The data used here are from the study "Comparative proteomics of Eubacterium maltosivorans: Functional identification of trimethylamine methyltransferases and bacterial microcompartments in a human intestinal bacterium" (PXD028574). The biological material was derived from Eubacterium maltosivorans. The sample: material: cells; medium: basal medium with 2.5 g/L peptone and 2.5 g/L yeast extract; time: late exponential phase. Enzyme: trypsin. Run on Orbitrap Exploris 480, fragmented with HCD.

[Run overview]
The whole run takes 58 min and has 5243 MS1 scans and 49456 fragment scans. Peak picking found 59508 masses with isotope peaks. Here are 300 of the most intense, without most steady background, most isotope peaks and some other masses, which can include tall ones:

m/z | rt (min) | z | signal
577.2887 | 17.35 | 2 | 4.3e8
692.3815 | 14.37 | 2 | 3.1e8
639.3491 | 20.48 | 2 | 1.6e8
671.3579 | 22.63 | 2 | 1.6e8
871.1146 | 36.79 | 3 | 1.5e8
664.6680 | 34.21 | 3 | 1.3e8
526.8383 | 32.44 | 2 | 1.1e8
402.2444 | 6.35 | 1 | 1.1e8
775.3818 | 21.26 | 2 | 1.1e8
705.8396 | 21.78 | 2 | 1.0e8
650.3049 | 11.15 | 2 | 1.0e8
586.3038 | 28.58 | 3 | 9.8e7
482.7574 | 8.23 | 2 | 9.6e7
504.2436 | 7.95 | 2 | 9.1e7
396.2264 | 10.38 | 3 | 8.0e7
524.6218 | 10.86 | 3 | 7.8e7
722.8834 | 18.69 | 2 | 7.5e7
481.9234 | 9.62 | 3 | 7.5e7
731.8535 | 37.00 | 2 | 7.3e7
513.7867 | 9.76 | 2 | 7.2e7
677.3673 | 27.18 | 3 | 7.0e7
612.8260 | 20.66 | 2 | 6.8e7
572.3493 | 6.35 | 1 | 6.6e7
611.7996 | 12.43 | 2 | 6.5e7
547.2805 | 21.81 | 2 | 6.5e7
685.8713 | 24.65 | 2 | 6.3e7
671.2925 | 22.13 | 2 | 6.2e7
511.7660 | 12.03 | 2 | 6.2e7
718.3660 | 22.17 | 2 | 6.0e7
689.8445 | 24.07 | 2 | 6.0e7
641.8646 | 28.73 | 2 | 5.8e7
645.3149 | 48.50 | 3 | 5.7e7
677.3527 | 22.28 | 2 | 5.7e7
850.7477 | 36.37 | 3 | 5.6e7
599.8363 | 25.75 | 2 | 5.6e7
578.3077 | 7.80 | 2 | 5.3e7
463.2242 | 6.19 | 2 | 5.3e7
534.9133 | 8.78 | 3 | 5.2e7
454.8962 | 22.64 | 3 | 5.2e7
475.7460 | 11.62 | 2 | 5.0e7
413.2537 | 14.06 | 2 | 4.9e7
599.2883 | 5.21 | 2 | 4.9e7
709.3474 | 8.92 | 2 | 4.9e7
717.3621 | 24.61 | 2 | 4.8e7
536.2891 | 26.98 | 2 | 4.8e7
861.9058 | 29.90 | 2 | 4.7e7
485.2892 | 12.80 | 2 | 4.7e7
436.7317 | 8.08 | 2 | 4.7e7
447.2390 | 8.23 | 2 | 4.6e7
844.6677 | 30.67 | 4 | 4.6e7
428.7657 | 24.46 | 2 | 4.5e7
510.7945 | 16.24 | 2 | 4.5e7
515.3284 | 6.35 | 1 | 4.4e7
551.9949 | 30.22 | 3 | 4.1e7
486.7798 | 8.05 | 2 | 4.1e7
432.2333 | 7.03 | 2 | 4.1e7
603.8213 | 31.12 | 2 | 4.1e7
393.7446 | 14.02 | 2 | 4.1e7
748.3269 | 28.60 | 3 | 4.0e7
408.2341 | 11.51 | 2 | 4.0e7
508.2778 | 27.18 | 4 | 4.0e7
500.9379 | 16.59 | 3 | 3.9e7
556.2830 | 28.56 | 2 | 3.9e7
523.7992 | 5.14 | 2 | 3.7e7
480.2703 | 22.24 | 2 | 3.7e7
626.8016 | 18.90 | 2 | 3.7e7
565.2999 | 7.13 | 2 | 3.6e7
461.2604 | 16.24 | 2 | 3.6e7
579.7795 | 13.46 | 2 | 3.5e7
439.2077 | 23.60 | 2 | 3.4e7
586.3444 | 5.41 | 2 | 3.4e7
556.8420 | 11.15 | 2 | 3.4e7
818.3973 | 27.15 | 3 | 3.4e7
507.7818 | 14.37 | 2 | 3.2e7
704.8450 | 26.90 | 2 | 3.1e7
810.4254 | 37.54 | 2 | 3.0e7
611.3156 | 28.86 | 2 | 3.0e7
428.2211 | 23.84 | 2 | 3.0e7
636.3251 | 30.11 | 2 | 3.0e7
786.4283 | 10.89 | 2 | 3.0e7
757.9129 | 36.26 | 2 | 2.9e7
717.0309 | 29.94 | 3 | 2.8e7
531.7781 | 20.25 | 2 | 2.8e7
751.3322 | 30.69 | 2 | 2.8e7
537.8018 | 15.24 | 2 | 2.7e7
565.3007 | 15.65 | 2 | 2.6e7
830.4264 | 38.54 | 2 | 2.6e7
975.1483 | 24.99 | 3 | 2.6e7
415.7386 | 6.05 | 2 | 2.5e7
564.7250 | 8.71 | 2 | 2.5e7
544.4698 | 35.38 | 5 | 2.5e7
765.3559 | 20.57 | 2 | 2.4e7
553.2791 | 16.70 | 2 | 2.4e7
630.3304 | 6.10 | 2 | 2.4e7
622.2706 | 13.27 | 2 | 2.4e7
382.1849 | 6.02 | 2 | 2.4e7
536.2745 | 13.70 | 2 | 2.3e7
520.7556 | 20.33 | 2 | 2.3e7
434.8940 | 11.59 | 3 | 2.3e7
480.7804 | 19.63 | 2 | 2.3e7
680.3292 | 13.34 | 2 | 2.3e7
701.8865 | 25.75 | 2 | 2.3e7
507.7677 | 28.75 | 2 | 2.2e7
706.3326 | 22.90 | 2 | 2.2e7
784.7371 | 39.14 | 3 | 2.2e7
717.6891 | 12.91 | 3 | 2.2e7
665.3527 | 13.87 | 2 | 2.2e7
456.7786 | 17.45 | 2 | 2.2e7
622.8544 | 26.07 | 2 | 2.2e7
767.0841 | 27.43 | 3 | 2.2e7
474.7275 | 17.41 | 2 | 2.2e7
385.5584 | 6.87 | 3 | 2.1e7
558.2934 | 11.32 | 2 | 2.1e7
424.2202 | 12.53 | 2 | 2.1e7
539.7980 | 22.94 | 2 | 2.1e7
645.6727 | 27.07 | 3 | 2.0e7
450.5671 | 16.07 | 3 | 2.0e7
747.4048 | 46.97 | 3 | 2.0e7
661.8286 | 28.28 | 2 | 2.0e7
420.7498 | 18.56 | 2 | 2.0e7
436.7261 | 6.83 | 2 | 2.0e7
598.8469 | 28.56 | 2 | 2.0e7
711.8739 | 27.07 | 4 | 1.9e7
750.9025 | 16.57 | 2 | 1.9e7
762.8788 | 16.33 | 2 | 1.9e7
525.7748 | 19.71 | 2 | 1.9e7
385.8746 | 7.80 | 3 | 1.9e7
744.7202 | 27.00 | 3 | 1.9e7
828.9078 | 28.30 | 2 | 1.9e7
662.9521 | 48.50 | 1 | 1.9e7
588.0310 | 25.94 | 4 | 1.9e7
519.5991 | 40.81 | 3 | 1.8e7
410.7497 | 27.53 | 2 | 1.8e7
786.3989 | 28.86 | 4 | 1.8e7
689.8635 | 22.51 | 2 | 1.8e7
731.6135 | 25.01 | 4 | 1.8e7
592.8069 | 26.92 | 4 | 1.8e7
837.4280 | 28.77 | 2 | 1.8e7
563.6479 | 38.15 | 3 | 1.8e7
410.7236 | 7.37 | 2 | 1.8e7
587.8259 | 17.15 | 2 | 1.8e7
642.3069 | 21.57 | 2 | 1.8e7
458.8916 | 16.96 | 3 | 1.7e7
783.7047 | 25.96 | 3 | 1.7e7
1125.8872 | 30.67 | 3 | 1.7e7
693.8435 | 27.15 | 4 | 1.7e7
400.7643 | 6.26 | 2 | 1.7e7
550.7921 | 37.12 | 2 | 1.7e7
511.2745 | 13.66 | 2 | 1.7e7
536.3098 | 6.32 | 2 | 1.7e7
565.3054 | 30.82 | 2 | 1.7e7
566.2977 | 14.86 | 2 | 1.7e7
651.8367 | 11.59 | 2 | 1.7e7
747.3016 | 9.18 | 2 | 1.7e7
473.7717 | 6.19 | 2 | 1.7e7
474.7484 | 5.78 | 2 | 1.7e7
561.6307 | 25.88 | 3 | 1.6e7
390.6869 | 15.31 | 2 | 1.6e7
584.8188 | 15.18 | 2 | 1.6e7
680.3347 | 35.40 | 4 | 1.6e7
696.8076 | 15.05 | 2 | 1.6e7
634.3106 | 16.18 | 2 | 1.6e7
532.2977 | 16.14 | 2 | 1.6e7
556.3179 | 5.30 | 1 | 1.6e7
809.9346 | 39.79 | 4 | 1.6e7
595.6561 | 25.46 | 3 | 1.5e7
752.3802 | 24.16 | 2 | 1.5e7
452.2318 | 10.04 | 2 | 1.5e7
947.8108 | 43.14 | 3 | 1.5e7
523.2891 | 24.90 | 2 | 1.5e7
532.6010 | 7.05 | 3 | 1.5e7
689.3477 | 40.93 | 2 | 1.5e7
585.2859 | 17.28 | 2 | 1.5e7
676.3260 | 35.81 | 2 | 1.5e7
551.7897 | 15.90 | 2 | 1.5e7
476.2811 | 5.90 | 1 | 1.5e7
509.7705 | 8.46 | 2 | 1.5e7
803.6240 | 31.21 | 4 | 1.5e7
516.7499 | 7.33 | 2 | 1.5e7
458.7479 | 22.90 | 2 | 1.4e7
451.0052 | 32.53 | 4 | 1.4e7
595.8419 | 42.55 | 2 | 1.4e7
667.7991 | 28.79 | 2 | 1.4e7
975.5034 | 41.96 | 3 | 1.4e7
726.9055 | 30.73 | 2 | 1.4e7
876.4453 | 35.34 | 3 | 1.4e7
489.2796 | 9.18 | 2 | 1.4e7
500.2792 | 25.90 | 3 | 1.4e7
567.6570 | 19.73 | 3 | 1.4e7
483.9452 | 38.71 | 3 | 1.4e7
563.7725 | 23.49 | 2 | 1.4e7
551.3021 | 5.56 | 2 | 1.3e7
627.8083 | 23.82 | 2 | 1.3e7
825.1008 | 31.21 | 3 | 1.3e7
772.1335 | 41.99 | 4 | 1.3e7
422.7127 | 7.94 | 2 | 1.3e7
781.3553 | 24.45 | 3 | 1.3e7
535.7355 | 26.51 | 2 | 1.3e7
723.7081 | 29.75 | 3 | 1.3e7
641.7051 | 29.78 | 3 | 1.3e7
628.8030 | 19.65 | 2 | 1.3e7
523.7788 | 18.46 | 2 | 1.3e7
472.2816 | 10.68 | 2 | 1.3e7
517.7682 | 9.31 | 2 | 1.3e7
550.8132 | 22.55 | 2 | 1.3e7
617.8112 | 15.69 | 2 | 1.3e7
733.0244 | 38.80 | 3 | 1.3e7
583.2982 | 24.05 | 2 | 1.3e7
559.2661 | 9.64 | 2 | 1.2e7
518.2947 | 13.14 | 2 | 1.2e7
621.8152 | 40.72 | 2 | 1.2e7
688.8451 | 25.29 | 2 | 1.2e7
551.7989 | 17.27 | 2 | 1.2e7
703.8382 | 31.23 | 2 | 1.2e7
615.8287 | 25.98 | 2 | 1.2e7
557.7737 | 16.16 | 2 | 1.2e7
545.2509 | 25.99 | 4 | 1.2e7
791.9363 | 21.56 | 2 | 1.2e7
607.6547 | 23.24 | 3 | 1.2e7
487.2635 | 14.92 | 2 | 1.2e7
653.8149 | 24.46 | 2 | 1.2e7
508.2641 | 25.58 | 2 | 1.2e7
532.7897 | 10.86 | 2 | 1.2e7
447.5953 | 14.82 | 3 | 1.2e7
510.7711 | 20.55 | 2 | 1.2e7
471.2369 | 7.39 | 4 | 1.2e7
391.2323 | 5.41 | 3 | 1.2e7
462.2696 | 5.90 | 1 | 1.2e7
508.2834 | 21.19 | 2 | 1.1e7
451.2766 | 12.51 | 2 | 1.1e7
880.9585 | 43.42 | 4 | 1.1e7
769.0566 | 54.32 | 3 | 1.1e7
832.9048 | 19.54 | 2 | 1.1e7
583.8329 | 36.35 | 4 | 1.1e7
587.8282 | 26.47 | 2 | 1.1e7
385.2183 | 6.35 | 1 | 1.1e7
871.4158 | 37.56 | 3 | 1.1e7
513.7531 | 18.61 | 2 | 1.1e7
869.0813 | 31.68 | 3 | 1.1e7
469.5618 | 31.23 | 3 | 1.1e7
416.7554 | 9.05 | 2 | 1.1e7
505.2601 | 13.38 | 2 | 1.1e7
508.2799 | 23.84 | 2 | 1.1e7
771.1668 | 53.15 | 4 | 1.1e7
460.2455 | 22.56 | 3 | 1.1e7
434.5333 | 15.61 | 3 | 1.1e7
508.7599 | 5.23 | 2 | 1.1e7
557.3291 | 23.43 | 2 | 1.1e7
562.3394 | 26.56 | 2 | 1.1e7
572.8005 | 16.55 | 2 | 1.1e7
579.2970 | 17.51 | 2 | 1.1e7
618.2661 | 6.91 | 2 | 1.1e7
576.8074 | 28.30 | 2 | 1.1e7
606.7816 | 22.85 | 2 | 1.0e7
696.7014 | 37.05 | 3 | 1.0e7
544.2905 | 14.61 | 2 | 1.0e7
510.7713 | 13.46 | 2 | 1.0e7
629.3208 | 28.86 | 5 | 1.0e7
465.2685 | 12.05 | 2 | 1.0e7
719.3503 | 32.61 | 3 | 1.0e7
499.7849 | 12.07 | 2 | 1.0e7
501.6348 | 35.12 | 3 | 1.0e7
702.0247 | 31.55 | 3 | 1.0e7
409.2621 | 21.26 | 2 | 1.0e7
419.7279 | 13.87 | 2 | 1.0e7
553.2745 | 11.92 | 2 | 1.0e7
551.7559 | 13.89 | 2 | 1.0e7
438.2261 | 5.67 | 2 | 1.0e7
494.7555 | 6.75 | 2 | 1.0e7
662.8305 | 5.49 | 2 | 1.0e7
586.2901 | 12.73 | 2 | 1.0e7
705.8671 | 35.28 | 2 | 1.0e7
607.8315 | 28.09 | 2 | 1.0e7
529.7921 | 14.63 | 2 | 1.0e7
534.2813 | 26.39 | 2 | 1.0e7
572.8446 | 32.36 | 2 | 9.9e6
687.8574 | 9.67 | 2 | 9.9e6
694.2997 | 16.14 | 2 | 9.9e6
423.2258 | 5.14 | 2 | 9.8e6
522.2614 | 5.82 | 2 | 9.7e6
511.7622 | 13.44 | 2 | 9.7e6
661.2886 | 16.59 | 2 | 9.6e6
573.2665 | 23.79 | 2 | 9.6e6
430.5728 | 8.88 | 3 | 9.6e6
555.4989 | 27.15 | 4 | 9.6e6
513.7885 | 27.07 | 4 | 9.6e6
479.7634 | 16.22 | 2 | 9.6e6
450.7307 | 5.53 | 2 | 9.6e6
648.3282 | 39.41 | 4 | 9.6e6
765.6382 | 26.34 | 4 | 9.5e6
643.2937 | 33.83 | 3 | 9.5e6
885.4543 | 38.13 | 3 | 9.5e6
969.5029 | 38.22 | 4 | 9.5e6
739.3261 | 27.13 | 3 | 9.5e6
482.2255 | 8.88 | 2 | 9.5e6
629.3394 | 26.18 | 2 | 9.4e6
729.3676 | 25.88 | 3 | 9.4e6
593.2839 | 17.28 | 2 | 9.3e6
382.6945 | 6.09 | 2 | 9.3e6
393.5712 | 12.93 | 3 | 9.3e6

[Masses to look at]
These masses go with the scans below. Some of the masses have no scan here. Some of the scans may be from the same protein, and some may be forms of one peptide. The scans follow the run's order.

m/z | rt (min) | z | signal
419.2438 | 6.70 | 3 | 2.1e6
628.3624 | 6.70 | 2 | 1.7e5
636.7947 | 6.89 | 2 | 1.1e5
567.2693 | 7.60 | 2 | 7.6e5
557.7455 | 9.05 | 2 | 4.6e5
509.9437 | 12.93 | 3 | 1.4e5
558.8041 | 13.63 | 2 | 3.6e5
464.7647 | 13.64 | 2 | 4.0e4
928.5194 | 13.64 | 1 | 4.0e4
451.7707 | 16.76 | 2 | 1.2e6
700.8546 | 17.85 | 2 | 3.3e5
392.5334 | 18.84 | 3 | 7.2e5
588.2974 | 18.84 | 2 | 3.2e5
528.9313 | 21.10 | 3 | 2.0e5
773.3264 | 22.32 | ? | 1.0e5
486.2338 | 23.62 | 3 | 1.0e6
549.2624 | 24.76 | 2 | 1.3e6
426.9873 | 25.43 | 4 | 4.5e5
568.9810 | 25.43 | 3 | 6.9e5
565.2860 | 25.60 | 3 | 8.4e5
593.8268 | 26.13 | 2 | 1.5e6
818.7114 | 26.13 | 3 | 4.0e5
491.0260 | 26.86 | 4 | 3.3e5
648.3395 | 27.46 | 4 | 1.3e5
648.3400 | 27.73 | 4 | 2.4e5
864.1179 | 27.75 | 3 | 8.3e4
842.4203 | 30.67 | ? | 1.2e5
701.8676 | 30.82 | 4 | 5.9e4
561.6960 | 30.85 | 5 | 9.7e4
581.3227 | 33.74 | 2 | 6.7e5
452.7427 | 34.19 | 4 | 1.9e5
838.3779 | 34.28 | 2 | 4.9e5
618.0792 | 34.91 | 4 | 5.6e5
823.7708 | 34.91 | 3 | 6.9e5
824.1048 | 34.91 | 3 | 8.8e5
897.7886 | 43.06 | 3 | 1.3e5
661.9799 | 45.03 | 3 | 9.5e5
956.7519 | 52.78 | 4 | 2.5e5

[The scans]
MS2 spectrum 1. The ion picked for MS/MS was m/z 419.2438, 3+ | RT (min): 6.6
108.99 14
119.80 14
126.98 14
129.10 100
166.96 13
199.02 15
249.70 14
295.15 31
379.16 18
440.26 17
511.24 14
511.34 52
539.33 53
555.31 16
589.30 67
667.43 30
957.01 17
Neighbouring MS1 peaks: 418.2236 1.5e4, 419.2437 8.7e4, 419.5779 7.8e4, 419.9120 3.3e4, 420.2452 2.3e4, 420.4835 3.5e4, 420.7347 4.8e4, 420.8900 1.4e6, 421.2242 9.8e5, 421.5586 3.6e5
Match: VRPSVKPICEK, almost certain, 99%
What each peak is: 129.10 -> y1-H2O | 295.15 -> y5²⁺ | 379.16 -> y3 | 440.26 -> b4 | 511.34 -> a5 | 539.33 -> b5 | 555.31 -> b10²⁺ | 589.30 -> y5 | 667.43 -> b6

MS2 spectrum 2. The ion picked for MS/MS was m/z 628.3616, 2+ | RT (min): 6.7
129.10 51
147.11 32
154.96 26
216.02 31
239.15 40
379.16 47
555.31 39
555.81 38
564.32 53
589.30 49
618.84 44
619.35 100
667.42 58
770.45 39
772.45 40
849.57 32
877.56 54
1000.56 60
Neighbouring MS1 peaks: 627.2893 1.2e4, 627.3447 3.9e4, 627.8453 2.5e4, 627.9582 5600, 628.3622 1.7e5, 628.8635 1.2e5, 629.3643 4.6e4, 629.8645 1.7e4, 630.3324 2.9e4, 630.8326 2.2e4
The same neutral mass as scan 1, at another charge and at about the same time. Recurring here: scan 1's b6, b10²⁺, y3 and y5.
Match: VRPSVKPICEK, highly likely, 90%
What each peak is: 129.10 -> y1-H2O | 147.11 -> y1 | 239.15 -> b2-NH3 | 379.16 -> y3 | 555.31 -> b10²⁺ | 589.30 -> y5 | 619.35 -> precursor-H2O²⁺ | 667.42 -> b6 | 849.57 -> a8 | 877.56 -> b8 | 1000.56 -> y9

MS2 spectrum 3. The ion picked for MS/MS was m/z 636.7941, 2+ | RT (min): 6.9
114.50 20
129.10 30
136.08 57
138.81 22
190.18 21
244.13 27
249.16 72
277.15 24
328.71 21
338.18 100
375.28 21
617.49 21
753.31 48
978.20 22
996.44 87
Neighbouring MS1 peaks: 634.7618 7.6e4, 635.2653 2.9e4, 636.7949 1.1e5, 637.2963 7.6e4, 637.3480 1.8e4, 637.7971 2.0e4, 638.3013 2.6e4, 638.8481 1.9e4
Match: YIDKNGEDYR, highly likely, 90%
What each peak is: 136.08 -> Y immonium | 244.13 -> internal DK | 249.16 -> a2 | 277.15 -> b2 | 338.18 -> y2 | 753.31 -> y6 | 996.44 -> y8

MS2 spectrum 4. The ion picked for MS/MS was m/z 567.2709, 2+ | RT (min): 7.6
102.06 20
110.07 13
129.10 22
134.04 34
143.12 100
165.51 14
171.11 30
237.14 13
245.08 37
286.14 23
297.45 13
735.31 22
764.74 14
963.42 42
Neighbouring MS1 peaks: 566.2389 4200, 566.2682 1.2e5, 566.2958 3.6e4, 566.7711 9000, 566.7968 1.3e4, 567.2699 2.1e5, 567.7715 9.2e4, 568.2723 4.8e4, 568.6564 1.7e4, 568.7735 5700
Match: AVDIKNTEED, highly likely, 90%
What each peak is: 102.06 -> E immonium | 134.04 -> y1 | 143.12 -> a2 | 171.11 -> b2 | 245.08 -> y2-H2O | 286.14 -> b3 | 735.31 -> y6 | 963.42 -> y8

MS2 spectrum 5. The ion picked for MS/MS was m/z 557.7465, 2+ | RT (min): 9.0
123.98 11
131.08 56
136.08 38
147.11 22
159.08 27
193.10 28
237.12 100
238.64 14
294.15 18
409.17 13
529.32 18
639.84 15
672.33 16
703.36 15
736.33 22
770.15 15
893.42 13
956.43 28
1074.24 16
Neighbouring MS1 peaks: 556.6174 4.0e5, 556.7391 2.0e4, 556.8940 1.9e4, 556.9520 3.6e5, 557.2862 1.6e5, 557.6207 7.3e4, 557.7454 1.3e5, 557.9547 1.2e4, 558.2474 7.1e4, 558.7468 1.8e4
Match: SAGYNNVDM[Oxidation]K, almost certain, 99%
What each peak is: 131.08 -> a2 | 136.08 -> Y immonium | 147.11 -> y1 | 159.08 -> b2 | 294.15 -> y2 | 409.17 -> y3 | 736.33 -> y6 | 956.43 -> y8

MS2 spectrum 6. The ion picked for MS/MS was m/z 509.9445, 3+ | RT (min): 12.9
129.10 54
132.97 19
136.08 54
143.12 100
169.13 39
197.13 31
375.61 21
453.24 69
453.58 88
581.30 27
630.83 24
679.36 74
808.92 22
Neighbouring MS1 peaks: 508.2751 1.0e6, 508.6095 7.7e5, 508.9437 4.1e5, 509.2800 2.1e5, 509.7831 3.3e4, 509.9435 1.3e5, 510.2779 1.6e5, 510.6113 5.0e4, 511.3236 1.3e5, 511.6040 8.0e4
Match: GIPVEKQAEDWKK, highly likely, 90%
What each peak is: 129.10 -> y1-H2O | 143.12 -> a2 | 453.24 -> y11³⁺ | 453.58 -> y11³⁺ M+1 | 581.30 -> y9²⁺ | 630.83 -> y10²⁺ | 679.36 -> y11²⁺

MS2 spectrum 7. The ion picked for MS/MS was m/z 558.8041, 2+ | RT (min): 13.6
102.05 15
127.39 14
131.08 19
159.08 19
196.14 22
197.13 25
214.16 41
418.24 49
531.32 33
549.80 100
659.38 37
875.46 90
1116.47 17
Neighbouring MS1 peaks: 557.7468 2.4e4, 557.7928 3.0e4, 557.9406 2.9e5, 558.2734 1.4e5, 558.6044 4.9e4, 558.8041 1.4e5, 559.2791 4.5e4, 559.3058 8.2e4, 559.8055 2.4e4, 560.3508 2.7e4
Match: QLSEQLGVSR, highly likely, 90%
What each peak is: 102.05 -> E immonium | 214.16 -> a2 | 418.24 -> y4 | 531.32 -> y5 | 549.80 -> precursor-H2O²⁺ | 659.38 -> y6 | 875.46 -> y8

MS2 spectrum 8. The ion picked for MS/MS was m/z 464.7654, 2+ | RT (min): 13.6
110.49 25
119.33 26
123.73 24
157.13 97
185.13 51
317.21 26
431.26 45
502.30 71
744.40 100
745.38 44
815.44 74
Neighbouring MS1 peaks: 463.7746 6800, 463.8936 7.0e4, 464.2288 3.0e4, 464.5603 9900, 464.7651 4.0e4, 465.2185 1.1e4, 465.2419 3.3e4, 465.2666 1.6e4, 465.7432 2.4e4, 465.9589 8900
Match: LANQANLGK, almost certain, 99%
What each peak is: 157.13 -> a2 | 185.13 -> b2 | 317.21 -> y3 | 431.26 -> y4 | 502.30 -> y5 | 744.40 -> y7 | 815.44 -> y8

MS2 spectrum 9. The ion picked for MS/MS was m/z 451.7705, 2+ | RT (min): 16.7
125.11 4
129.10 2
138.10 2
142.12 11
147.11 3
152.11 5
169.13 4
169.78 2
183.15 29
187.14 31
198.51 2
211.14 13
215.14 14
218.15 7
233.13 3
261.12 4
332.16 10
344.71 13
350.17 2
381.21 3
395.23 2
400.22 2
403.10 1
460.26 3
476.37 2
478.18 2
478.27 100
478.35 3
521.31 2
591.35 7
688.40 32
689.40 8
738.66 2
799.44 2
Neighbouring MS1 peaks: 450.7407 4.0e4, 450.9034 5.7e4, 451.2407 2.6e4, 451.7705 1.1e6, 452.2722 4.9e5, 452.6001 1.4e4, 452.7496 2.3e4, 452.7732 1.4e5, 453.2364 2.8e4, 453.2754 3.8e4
Match: LTPIPYAK, almost certain, 99%
What each peak is: 129.10 -> y1-H2O | 147.11 -> y1 | 183.15 -> internal PI-CO | 187.14 -> a2 | 211.14 -> internal PI | 215.14 -> b2 | 218.15 -> y2 | 233.13 -> internal PY-CO | 261.12 -> internal PY | 332.16 -> internal PYA | 344.71 -> y6²⁺ | 381.21 -> y3 | 395.23 -> y7²⁺ | 478.27 -> y4 | 591.35 -> y5 | 688.40 -> y6

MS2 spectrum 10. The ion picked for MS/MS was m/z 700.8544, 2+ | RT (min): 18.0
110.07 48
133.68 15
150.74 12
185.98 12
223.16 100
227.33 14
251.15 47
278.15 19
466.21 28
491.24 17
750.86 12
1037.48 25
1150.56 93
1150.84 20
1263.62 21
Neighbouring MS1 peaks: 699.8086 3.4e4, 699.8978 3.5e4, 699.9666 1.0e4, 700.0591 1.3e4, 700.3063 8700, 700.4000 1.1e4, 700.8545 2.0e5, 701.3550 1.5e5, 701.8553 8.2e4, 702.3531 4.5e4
Match: HIINDQTIGMMK, highly likely, 90%
What each peak is: 110.07 -> H immonium | 223.16 -> a2 | 251.15 -> b2 | 278.15 -> y2 | 466.21 -> y4 | 1037.48 -> y9 | 1150.56 -> y10 | 1263.62 -> y11

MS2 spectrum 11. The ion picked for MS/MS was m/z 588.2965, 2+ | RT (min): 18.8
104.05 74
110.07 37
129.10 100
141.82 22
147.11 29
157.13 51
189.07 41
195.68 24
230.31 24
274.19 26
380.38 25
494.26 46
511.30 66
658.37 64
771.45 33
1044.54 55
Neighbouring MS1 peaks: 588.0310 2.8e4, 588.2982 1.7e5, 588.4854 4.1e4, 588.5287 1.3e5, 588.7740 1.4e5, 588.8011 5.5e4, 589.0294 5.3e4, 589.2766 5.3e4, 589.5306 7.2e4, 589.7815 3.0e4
Match: MGSEIFHNLK, almost certain, 99%
What each peak is: 104.05 -> M immonium | 110.07 -> H immonium | 129.10 -> y1-H2O | 147.11 -> y1 | 189.07 -> b2 | 494.26 -> y8²⁺ | 511.30 -> y4 | 658.37 -> y5 | 771.45 -> y6 | 1044.54 -> y9

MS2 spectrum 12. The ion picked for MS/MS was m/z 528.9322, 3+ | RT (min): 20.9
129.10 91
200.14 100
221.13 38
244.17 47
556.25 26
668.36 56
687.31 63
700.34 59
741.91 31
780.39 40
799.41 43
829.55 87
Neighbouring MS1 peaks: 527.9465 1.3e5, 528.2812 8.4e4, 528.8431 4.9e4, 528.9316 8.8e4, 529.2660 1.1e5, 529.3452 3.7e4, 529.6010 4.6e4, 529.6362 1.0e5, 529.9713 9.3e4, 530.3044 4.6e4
Match: KEWNEVVDGHFPK, highly likely, 90%
What each peak is: 129.10 -> y1-H2O | 244.17 -> y2 | 687.31 -> b5 | 700.34 -> y6 | 799.41 -> y7

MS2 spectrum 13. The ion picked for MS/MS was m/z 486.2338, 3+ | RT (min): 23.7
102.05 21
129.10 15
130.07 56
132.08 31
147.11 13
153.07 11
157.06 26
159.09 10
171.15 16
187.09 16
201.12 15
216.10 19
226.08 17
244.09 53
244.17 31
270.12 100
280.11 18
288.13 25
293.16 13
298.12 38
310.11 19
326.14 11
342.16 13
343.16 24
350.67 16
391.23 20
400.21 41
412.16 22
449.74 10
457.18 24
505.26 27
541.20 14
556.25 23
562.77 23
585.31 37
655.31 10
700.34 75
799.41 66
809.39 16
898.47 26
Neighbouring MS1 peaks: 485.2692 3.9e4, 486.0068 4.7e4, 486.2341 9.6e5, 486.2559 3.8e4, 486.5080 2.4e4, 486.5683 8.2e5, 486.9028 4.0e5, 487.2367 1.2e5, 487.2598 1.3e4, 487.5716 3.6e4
Against scan 12, this peptide measures about 128.10 Da lighter. Recurring here: scan 12's y2, y6 and y7.
Match: EWNEVVDGHFPK, almost certain, 98%
What each peak is: 102.05 -> a1 | 129.10 -> y1-H2O | 147.11 -> y1 | 159.09 -> W immonium | 216.10 -> internal NE-CO | 226.08 -> internal NE-H2O | 244.09 -> internal NE | 244.17 -> y2 | 288.13 -> a2 | 293.16 -> y5²⁺ | 298.12 -> b2-H2O | 310.11 -> internal DGH | 342.16 -> internal GHF | 343.16 -> internal NEV | 350.67 -> y6²⁺ | 391.23 -> y3 | 400.21 -> y7²⁺ | 412.16 -> b3-H2O | 449.74 -> y8²⁺ | 457.18 -> internal DGHF | 505.26 -> y9-H2O²⁺ | 541.20 -> b4-H2O | 562.77 -> y10-NH3²⁺ | 585.31 -> y5 | 700.34 -> y6 | 799.41 -> y7 | 898.47 -> y8

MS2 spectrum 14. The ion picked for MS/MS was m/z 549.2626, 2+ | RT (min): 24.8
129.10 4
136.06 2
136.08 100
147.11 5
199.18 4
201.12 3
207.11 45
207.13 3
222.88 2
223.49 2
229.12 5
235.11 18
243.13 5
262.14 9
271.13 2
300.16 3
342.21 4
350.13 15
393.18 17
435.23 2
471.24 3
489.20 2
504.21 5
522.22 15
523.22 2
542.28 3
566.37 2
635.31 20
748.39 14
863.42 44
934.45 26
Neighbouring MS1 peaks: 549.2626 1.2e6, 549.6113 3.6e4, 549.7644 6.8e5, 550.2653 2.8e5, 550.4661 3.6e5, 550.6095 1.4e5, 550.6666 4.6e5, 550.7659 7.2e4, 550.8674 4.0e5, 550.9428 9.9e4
Match: YADLLEMDK, almost certain, 99%
What each peak is: 129.10 -> y1-H2O | 136.08 -> Y immonium | 147.11 -> y1 | 201.12 -> internal DL-CO | 207.11 -> a2 | 229.12 -> internal DL | 235.11 -> b2 | 243.13 -> internal LE | 262.14 -> y2 | 300.16 -> internal ADL | 350.13 -> b3 | 393.18 -> y3 | 471.24 -> internal DLLE | 489.20 -> internal LEMD | 504.21 -> y4-H2O | 522.22 -> y4 | 635.31 -> y5 | 748.39 -> y6 | 863.42 -> y7 | 934.45 -> y8

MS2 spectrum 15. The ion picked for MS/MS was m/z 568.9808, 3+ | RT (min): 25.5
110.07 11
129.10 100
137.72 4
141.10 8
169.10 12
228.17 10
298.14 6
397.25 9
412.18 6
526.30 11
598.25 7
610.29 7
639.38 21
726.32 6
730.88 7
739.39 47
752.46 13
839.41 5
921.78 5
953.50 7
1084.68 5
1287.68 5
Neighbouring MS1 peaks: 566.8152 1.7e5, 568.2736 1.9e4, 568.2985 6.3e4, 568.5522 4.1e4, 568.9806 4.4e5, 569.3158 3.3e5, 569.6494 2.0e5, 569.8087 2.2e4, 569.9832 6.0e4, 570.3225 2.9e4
Match: VKPAENADQILEHLK, highly likely, 90%
What each peak is: 110.07 -> H immonium | 129.10 -> y1-H2O | 141.10 -> internal PA-CO | 169.10 -> internal PA | 228.17 -> b2 | 298.14 -> internal PAE | 397.25 -> y3 | 412.18 -> internal PAEN | 526.30 -> y4 | 598.25 -> internal PAENAD | 639.38 -> y5 | 730.88 -> y13-NH3²⁺ | 739.39 -> y13²⁺ | 752.46 -> y6

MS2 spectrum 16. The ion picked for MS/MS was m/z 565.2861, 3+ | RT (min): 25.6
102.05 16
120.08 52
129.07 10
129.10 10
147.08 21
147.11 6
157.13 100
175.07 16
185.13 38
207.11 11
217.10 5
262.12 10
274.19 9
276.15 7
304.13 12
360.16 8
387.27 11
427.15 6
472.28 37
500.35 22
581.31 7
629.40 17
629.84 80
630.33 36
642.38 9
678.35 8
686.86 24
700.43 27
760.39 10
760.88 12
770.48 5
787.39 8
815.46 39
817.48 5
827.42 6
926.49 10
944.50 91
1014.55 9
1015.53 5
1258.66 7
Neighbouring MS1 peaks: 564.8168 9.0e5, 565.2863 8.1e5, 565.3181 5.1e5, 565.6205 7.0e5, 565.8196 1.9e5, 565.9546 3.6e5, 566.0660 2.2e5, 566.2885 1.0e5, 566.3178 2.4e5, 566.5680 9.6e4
Match: SSFNPFDEKGIPVEK, almost certain, 99%
What each peak is: 102.05 -> E immonium | 120.08 -> F immonium | 129.10 -> y1-H2O | 147.08 -> a2 | 147.11 -> y1 | 175.07 -> b2 | 276.15 -> y2 | 304.13 -> b3-H2O | 360.16 -> internal PFD | 472.28 -> y4 | 581.31 -> y10²⁺ | 629.84 -> y11²⁺ | 642.38 -> y6 | 678.35 -> y12-NH3²⁺ | 686.86 -> y12²⁺ | 760.39 -> y13²⁺ | 770.48 -> y7 | 1014.55 -> y9 | 1258.66 -> y11

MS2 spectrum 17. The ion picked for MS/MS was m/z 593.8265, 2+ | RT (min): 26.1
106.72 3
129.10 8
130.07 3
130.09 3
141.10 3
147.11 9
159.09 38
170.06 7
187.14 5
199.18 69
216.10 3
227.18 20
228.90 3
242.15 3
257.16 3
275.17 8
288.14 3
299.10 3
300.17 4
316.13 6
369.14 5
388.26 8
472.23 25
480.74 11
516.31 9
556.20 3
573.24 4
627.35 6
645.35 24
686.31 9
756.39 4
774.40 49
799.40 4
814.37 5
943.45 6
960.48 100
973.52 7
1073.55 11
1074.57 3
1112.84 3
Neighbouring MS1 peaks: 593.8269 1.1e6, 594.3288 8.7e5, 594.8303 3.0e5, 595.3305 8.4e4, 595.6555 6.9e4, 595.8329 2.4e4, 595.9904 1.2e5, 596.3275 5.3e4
Match: LLWEEQLQK, almost certain, 99%
What each peak is: 129.10 -> y1-H2O | 130.09 -> y1-NH3 | 147.11 -> y1 | 159.09 -> W immonium | 199.18 -> a2 | 227.18 -> b2 | 242.15 -> internal QL | 257.16 -> y2-H2O | 275.17 -> y2 | 288.14 -> internal WE-CO | 300.17 -> internal LW | 316.13 -> internal WE | 388.26 -> y3 | 472.23 -> y7-NH3²⁺ | 480.74 -> y7²⁺ | 516.31 -> y4 | 627.35 -> y5-H2O | 645.35 -> y5 | 756.39 -> y6-H2O | 774.40 -> y6 | 799.40 -> b6 | 943.45 -> y7-NH3 | 960.48 -> y7 | 1073.55 -> y8

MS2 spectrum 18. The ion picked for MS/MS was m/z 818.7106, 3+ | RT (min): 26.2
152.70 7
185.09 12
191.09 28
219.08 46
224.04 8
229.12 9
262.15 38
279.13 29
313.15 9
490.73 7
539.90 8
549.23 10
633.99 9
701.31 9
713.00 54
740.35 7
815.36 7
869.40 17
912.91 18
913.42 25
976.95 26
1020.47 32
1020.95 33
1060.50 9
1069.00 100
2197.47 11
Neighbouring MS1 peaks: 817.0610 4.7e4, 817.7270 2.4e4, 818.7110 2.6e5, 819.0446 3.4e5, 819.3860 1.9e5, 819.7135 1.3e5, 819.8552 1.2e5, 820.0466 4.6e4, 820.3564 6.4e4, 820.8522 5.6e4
Match: SMVPSGASTGAFEAVELRDGDDSR, highly likely, 90%
What each peak is: 185.09 -> internal PS | 191.09 -> a2 | 219.08 -> b2 | 229.12 -> internal VE | 262.15 -> y2 | 313.15 -> internal PSGA | 549.23 -> y5 | 713.00 -> y21³⁺ | 869.40 -> y16²⁺ | 912.91 -> y17²⁺ | 913.42 -> y17²⁺ M+1 | 976.95 -> y19²⁺ | 1020.47 -> y20²⁺ | 1069.00 -> y21²⁺

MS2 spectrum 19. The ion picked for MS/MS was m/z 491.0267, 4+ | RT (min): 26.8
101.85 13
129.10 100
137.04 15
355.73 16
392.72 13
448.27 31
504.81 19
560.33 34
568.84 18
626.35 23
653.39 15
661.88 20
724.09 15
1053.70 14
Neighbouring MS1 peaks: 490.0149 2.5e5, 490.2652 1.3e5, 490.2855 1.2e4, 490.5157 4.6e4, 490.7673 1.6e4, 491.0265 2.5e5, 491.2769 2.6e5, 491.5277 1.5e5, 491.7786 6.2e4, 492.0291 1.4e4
Match: VKPAENADQILEHLKGKA, highly likely, 90%
What each peak is: 448.27 -> y8²⁺ | 504.81 -> y9²⁺ | 560.33 -> y10-NH3²⁺ | 568.84 -> y10²⁺ | 626.35 -> y11²⁺ | 661.88 -> y12²⁺

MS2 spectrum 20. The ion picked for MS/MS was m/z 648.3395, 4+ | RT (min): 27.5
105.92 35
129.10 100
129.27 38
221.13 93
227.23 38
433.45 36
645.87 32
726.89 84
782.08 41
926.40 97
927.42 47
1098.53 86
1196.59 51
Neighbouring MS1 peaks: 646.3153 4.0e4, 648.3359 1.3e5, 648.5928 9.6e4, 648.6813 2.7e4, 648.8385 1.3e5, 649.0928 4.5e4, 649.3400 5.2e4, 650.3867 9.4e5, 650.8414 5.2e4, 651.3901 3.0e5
Match: TFYRDQDIVILKPQNPNFEPR, about even, 60%
What each peak is: 221.13 -> a2 | 726.89 -> y12²⁺ | 926.40 -> b7 | 1098.53 -> y9

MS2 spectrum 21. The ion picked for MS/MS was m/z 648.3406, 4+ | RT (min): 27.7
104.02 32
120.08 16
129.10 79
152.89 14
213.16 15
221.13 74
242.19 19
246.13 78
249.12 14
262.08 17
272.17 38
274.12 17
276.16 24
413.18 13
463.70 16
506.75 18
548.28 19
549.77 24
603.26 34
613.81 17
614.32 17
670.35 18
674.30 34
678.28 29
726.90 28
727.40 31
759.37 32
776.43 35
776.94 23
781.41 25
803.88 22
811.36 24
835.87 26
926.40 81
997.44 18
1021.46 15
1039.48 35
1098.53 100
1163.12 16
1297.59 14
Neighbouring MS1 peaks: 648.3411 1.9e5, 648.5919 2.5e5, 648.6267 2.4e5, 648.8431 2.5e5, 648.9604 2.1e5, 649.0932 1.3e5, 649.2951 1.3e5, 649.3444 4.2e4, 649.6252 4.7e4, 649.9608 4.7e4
Match: TFYRDQDIVILKPQNPNFEPR, almost certain, 99%
What each peak is: 120.08 -> F immonium | 213.16 -> internal IV | 221.13 -> a2 | 242.19 -> internal LK | 249.12 -> b2 | 272.17 -> y2 | 463.70 -> b7²⁺ | 548.28 -> y4 | 549.77 -> y9²⁺ | 613.81 -> y10²⁺ | 614.32 -> y10²⁺ M+1 | 670.35 -> y11²⁺ | 726.90 -> y12²⁺ | 727.40 -> y12²⁺ M+1 | 759.37 -> y6 | 776.43 -> y13²⁺ | 781.41 -> y19³⁺ | 811.36 -> b6 | 926.40 -> b7 | 1021.46 -> b8-H2O | 1039.48 -> b8 | 1098.53 -> y9 | 1163.12 -> y19-NH3²⁺

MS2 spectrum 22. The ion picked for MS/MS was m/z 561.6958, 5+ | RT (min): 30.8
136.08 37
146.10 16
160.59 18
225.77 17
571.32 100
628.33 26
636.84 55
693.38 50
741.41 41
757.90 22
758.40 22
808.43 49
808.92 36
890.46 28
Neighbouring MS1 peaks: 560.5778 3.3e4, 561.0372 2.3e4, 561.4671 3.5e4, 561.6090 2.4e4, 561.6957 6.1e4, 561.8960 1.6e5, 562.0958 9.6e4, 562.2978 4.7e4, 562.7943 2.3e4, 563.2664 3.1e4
Match: GIKAEELVGEYTEIMPGRPTIAHHR, highly likely, 90%
What each peak is: 136.08 -> Y immonium | 571.32 -> y10²⁺ | 628.33 -> b6 | 636.84 -> y11²⁺ | 693.38 -> y12²⁺ | 741.41 -> b7 | 757.90 -> y13²⁺ | 758.40 -> y13²⁺ M+1 | 808.43 -> y14²⁺

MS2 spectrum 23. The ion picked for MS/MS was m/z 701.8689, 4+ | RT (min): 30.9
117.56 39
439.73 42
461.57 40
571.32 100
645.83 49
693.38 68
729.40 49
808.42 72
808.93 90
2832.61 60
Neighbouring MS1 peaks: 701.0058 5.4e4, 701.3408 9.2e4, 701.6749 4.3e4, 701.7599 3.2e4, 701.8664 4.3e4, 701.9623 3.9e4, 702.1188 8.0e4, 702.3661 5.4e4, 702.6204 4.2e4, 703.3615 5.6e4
The same neutral mass as scan 22, at another charge and at about the same time. Recurring here: scan 22's y10²⁺, y12²⁺ and y14²⁺.
Match: GIKAEELVGEYTEIMPGRPTIAHHR, about even, 60%
What each peak is: 571.32 -> y10²⁺ | 645.83 -> b12²⁺ | 693.38 -> y12²⁺ | 808.42 -> y14²⁺ | 808.93 -> y14²⁺ M+1

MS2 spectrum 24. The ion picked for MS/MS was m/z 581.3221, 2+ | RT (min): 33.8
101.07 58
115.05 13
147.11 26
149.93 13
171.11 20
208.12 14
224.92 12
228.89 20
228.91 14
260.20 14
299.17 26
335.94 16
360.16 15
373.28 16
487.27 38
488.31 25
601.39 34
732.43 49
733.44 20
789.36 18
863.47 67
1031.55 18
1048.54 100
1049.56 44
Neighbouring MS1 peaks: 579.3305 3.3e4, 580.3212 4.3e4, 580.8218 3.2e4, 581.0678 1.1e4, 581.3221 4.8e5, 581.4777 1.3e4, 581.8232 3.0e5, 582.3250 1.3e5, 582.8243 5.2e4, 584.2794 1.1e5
Match: IGQMMIDILK, almost certain, 99%
What each peak is: 101.07 -> Q immonium | 147.11 -> y1 | 171.11 -> b2 | 260.20 -> y2 | 299.17 -> b3 | 360.16 -> internal MID | 373.28 -> y3 | 487.27 -> y8-H2O²⁺ | 488.31 -> y4 | 601.39 -> y5 | 732.43 -> y6 | 789.36 -> b7 | 863.47 -> y7

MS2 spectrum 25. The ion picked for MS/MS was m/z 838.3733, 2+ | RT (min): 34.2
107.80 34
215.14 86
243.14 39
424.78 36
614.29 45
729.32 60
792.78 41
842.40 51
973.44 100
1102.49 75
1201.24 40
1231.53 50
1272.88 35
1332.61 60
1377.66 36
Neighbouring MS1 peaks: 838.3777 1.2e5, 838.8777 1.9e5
Match: ELTTEEMIDFYER, highly likely, 90%
What each peak is: 215.14 -> a2 | 243.14 -> b2 | 614.29 -> y4 | 729.32 -> y5 | 842.40 -> y6 | 973.44 -> y7 | 1102.49 -> y8 | 1231.53 -> y9

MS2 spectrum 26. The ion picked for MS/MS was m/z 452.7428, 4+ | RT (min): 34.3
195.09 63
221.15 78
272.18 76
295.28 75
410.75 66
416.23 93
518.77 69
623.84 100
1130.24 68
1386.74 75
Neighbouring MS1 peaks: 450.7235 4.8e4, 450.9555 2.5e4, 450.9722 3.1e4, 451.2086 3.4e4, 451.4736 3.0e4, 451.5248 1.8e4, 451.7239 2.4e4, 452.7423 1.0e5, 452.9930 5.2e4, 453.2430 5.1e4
Match: LWFDPLLKEAGHEPR, about even, 60%
What each peak is: 272.18 -> y2 | 416.23 -> y11³⁺ | 518.77 -> y9²⁺ | 623.84 -> y11²⁺

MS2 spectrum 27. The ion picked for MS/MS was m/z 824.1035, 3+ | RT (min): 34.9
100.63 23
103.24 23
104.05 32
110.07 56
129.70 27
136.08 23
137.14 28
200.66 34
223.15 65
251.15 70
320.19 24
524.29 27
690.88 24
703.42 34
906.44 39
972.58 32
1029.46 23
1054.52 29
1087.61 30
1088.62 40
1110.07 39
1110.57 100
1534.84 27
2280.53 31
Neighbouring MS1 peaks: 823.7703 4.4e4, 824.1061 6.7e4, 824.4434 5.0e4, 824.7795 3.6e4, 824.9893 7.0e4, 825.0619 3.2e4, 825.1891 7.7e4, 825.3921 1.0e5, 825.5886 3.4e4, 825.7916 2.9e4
Match: HIINDQTIGMMKDGVILINTSR selected as M+1, about even, 60%
What each peak is: 104.05 -> M immonium | 110.07 -> H immonium | 223.15 -> a2 | 251.15 -> b2 | 703.42 -> y6 | 972.58 -> y9 | 1087.61 -> y10 | 1088.62 -> y10 M+1 | 1110.07 -> y20²⁺ | 1110.57 -> y20²⁺ M+1 | 1534.84 -> y14

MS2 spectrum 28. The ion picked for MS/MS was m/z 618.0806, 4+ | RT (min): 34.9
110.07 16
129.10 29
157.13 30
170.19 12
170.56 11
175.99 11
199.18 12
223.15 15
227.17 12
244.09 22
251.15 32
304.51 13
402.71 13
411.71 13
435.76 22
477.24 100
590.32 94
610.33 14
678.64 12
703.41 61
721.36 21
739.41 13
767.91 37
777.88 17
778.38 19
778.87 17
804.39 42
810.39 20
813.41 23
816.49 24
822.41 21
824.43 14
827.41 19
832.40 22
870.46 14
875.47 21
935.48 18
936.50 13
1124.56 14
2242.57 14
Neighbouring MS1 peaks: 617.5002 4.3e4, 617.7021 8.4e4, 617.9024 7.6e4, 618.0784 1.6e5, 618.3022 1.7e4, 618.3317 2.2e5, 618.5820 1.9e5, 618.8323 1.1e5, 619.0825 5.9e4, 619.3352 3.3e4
Match: HIINDQTIGMMKDGVILINTSR, highly likely, 90%
What each peak is: 110.07 -> H immonium | 199.18 -> internal II-CO | 223.15 -> a2 | 227.17 -> internal II | 244.09 -> internal DQ | 251.15 -> b2 | 402.71 -> b7-H2O²⁺ | 411.71 -> b7²⁺ | 477.24 -> y4 | 590.32 -> y5 | 703.41 -> y6 | 721.36 -> b6 | 739.41 -> y13²⁺ | 767.91 -> y14²⁺ | 777.88 -> b14²⁺ | 778.38 -> b14²⁺ M+1 | 804.39 -> b7-H2O | 816.49 -> y7 | 822.41 -> b7 | 827.41 -> b15²⁺ | 935.48 -> b8

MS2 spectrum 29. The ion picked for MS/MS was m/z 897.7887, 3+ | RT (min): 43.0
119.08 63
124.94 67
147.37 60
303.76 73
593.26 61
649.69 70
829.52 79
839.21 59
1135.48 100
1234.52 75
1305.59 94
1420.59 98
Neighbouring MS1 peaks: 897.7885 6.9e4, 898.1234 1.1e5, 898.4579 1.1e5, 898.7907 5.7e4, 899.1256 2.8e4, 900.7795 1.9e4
Match: LITKYPIISIEDGLDEEDWAGWK, about even, 60%
What each peak is: 829.52 -> b7 | 1135.48 -> y9 | 1305.59 -> y11 | 1420.59 -> y12

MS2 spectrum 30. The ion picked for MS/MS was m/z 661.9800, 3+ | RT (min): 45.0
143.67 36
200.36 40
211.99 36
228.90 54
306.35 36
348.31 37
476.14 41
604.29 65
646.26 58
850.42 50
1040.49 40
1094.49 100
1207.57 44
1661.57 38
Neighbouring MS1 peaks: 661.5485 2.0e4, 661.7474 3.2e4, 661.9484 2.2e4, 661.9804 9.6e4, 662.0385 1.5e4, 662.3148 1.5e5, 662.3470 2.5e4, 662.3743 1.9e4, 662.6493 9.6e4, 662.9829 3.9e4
Match: QAMDFALLEDFDHLYR, about even, 60%
What each peak is: 604.29 -> y9²⁺ | 646.26 -> b6-H2O | 850.42 -> y6 | 1094.49 -> y8 | 1207.57 -> y9

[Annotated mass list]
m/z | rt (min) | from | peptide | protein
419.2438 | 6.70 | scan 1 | VRPSVKPICEK | rpmJ
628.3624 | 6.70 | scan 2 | VRPSVKPICEK | rpmJ
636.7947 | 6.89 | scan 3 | YIDKNGEDYR | Ferritin-like domain-containing protein (A0A4P9C889)
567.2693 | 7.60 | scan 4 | AVDIKNTEED | FadR family transcriptional regulator (A0A4P9C462)
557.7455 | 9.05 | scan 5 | SAGYNNVDM[Oxidation]K | 2-hydroxyacid dehydrogenase (A0A4P9C8S8)
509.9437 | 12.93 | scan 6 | GIPVEKQAEDWKK | Ferritin-like domain-containing protein (A0A4P9C889)
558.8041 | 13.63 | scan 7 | QLSEQLGVSR | FadR family transcriptional regulator (A0A4P9C462)
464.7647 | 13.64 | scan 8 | LANQANLGK | Ferritin-like domain-containing protein (A0A4P9C889)
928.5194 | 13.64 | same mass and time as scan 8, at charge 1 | LANQANLGK | Ferritin-like domain-containing protein (A0A4P9C889)
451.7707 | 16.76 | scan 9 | LTPIPYAK | Ferritin-like domain-containing protein (A0A4P9C889)
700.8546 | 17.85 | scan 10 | HIINDQTIGMMK | 2-hydroxyacid dehydrogenase (A0A4P9C8S8)
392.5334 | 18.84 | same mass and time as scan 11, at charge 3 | MGSEIFHNLK | eno
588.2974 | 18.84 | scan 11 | MGSEIFHNLK | eno
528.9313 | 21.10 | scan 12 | KEWNEVVDGHFPK | Ferritin-like domain-containing protein (A0A4P9C889)
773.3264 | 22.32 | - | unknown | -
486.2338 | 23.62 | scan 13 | EWNEVVDGHFPK | Ferritin-like domain-containing protein (A0A4P9C889)
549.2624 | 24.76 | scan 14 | YADLLEMDK | Ferritin-like domain-containing protein (A0A4P9C889)
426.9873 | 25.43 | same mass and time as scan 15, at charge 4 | VKPAENADQILEHLK | thioredoxin-dependent peroxiredoxin (A0A4P9CCP9)
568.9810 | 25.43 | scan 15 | VKPAENADQILEHLK | thioredoxin-dependent peroxiredoxin (A0A4P9CCP9)
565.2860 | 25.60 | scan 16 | SSFNPFDEKGIPVEK | Ferritin-like domain-containing protein (A0A4P9C889)
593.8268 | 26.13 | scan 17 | LLWEEQLQK | Ferritin-like domain-containing protein (A0A4P9C889)
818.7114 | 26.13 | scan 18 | SMVPSGASTGAFEAVELRDGDDSR | eno
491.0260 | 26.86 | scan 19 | VKPAENADQILEHLKGKA | thioredoxin-dependent peroxiredoxin (A0A4P9CCP9)
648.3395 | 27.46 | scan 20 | TFYRDQDIVILKPQNPNFEPR (uncertain) | lexA, if the peptide is right
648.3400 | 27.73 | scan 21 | TFYRDQDIVILKPQNPNFEPR | lexA
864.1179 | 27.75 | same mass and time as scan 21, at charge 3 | TFYRDQDIVILKPQNPNFEPR | lexA
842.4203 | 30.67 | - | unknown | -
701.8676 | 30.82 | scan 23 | GIKAEELVGEYTEIMPGRPTIAHHR (uncertain) | Ferritin-like domain-containing protein (A0A4P9C889), if the peptide is right
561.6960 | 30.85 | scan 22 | GIKAEELVGEYTEIMPGRPTIAHHR | Ferritin-like domain-containing protein (A0A4P9C889)
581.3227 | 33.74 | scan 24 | IGQMMIDILK | 2-hydroxyacid dehydrogenase (A0A4P9C8S8)
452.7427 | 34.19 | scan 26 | LWFDPLLKEAGHEPR (uncertain) | 2-hydroxyacid dehydrogenase (A0A4P9C8S8), if the peptide is right
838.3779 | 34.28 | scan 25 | ELTTEEMIDFYER | eno
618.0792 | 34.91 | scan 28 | HIINDQTIGMMKDGVILINTSR | 2-hydroxyacid dehydrogenase (A0A4P9C8S8)
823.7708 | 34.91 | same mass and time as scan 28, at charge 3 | HIINDQTIGMMKDGVILINTSR | 2-hydroxyacid dehydrogenase (A0A4P9C8S8)
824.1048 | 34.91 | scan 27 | HIINDQTIGMMKDGVILINTSR selected as M+1 (uncertain) | 2-hydroxyacid dehydrogenase (A0A4P9C8S8), if the peptide is right
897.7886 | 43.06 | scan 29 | LITKYPIISIEDGLDEEDWAGWK (uncertain) | eno, if the peptide is right
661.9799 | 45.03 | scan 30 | QAMDFALLEDFDHLYR (uncertain) | Ferritin-like domain-containing protein (A0A4P9C889), if the peptide is right
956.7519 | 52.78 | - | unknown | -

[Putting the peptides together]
- Scans 3, 6, 8, 9, 12, 13, 14, 16, 17 and 22: 10 peptides of Ferritin-like domain-containing protein (CPZ25_010205, A0A4P9C889). These scans cover residues 2-31, 141-174, 280-288, 306-318, 333-341 and 379-388 of its 412 residues. Scans 23 and 30 may belong here too.
- Scans 4 and 7: 2 peptides of FadR family transcriptional regulator (CPZ25_002230, A0A4P9C462). These scans cover residues 39-48 and 235-244 of its 244 residues.
- Scans 5, 10, 24 and 28: 4 peptides of 2-hydroxyacid dehydrogenase (CPZ25_006790, A0A4P9C8S8). These scans cover residues 76-85, 155-164 and 210-231 of its 345 residues. Scans 26 and 27 may belong here too.
- Scans 11, 18 and 25: 3 peptides of Enolase (eno, A0A4P9C965). These scans cover residues 36-59, 181-190 and 264-276 of its 431 residues. Scan 29 may belong here too.
- Scans 15 and 19: 2 peptides of thioredoxin-dependent peroxiredoxin (CPZ25_019545, A0A4P9CCP9). These scans cover residues 137-154 of its 154 residues.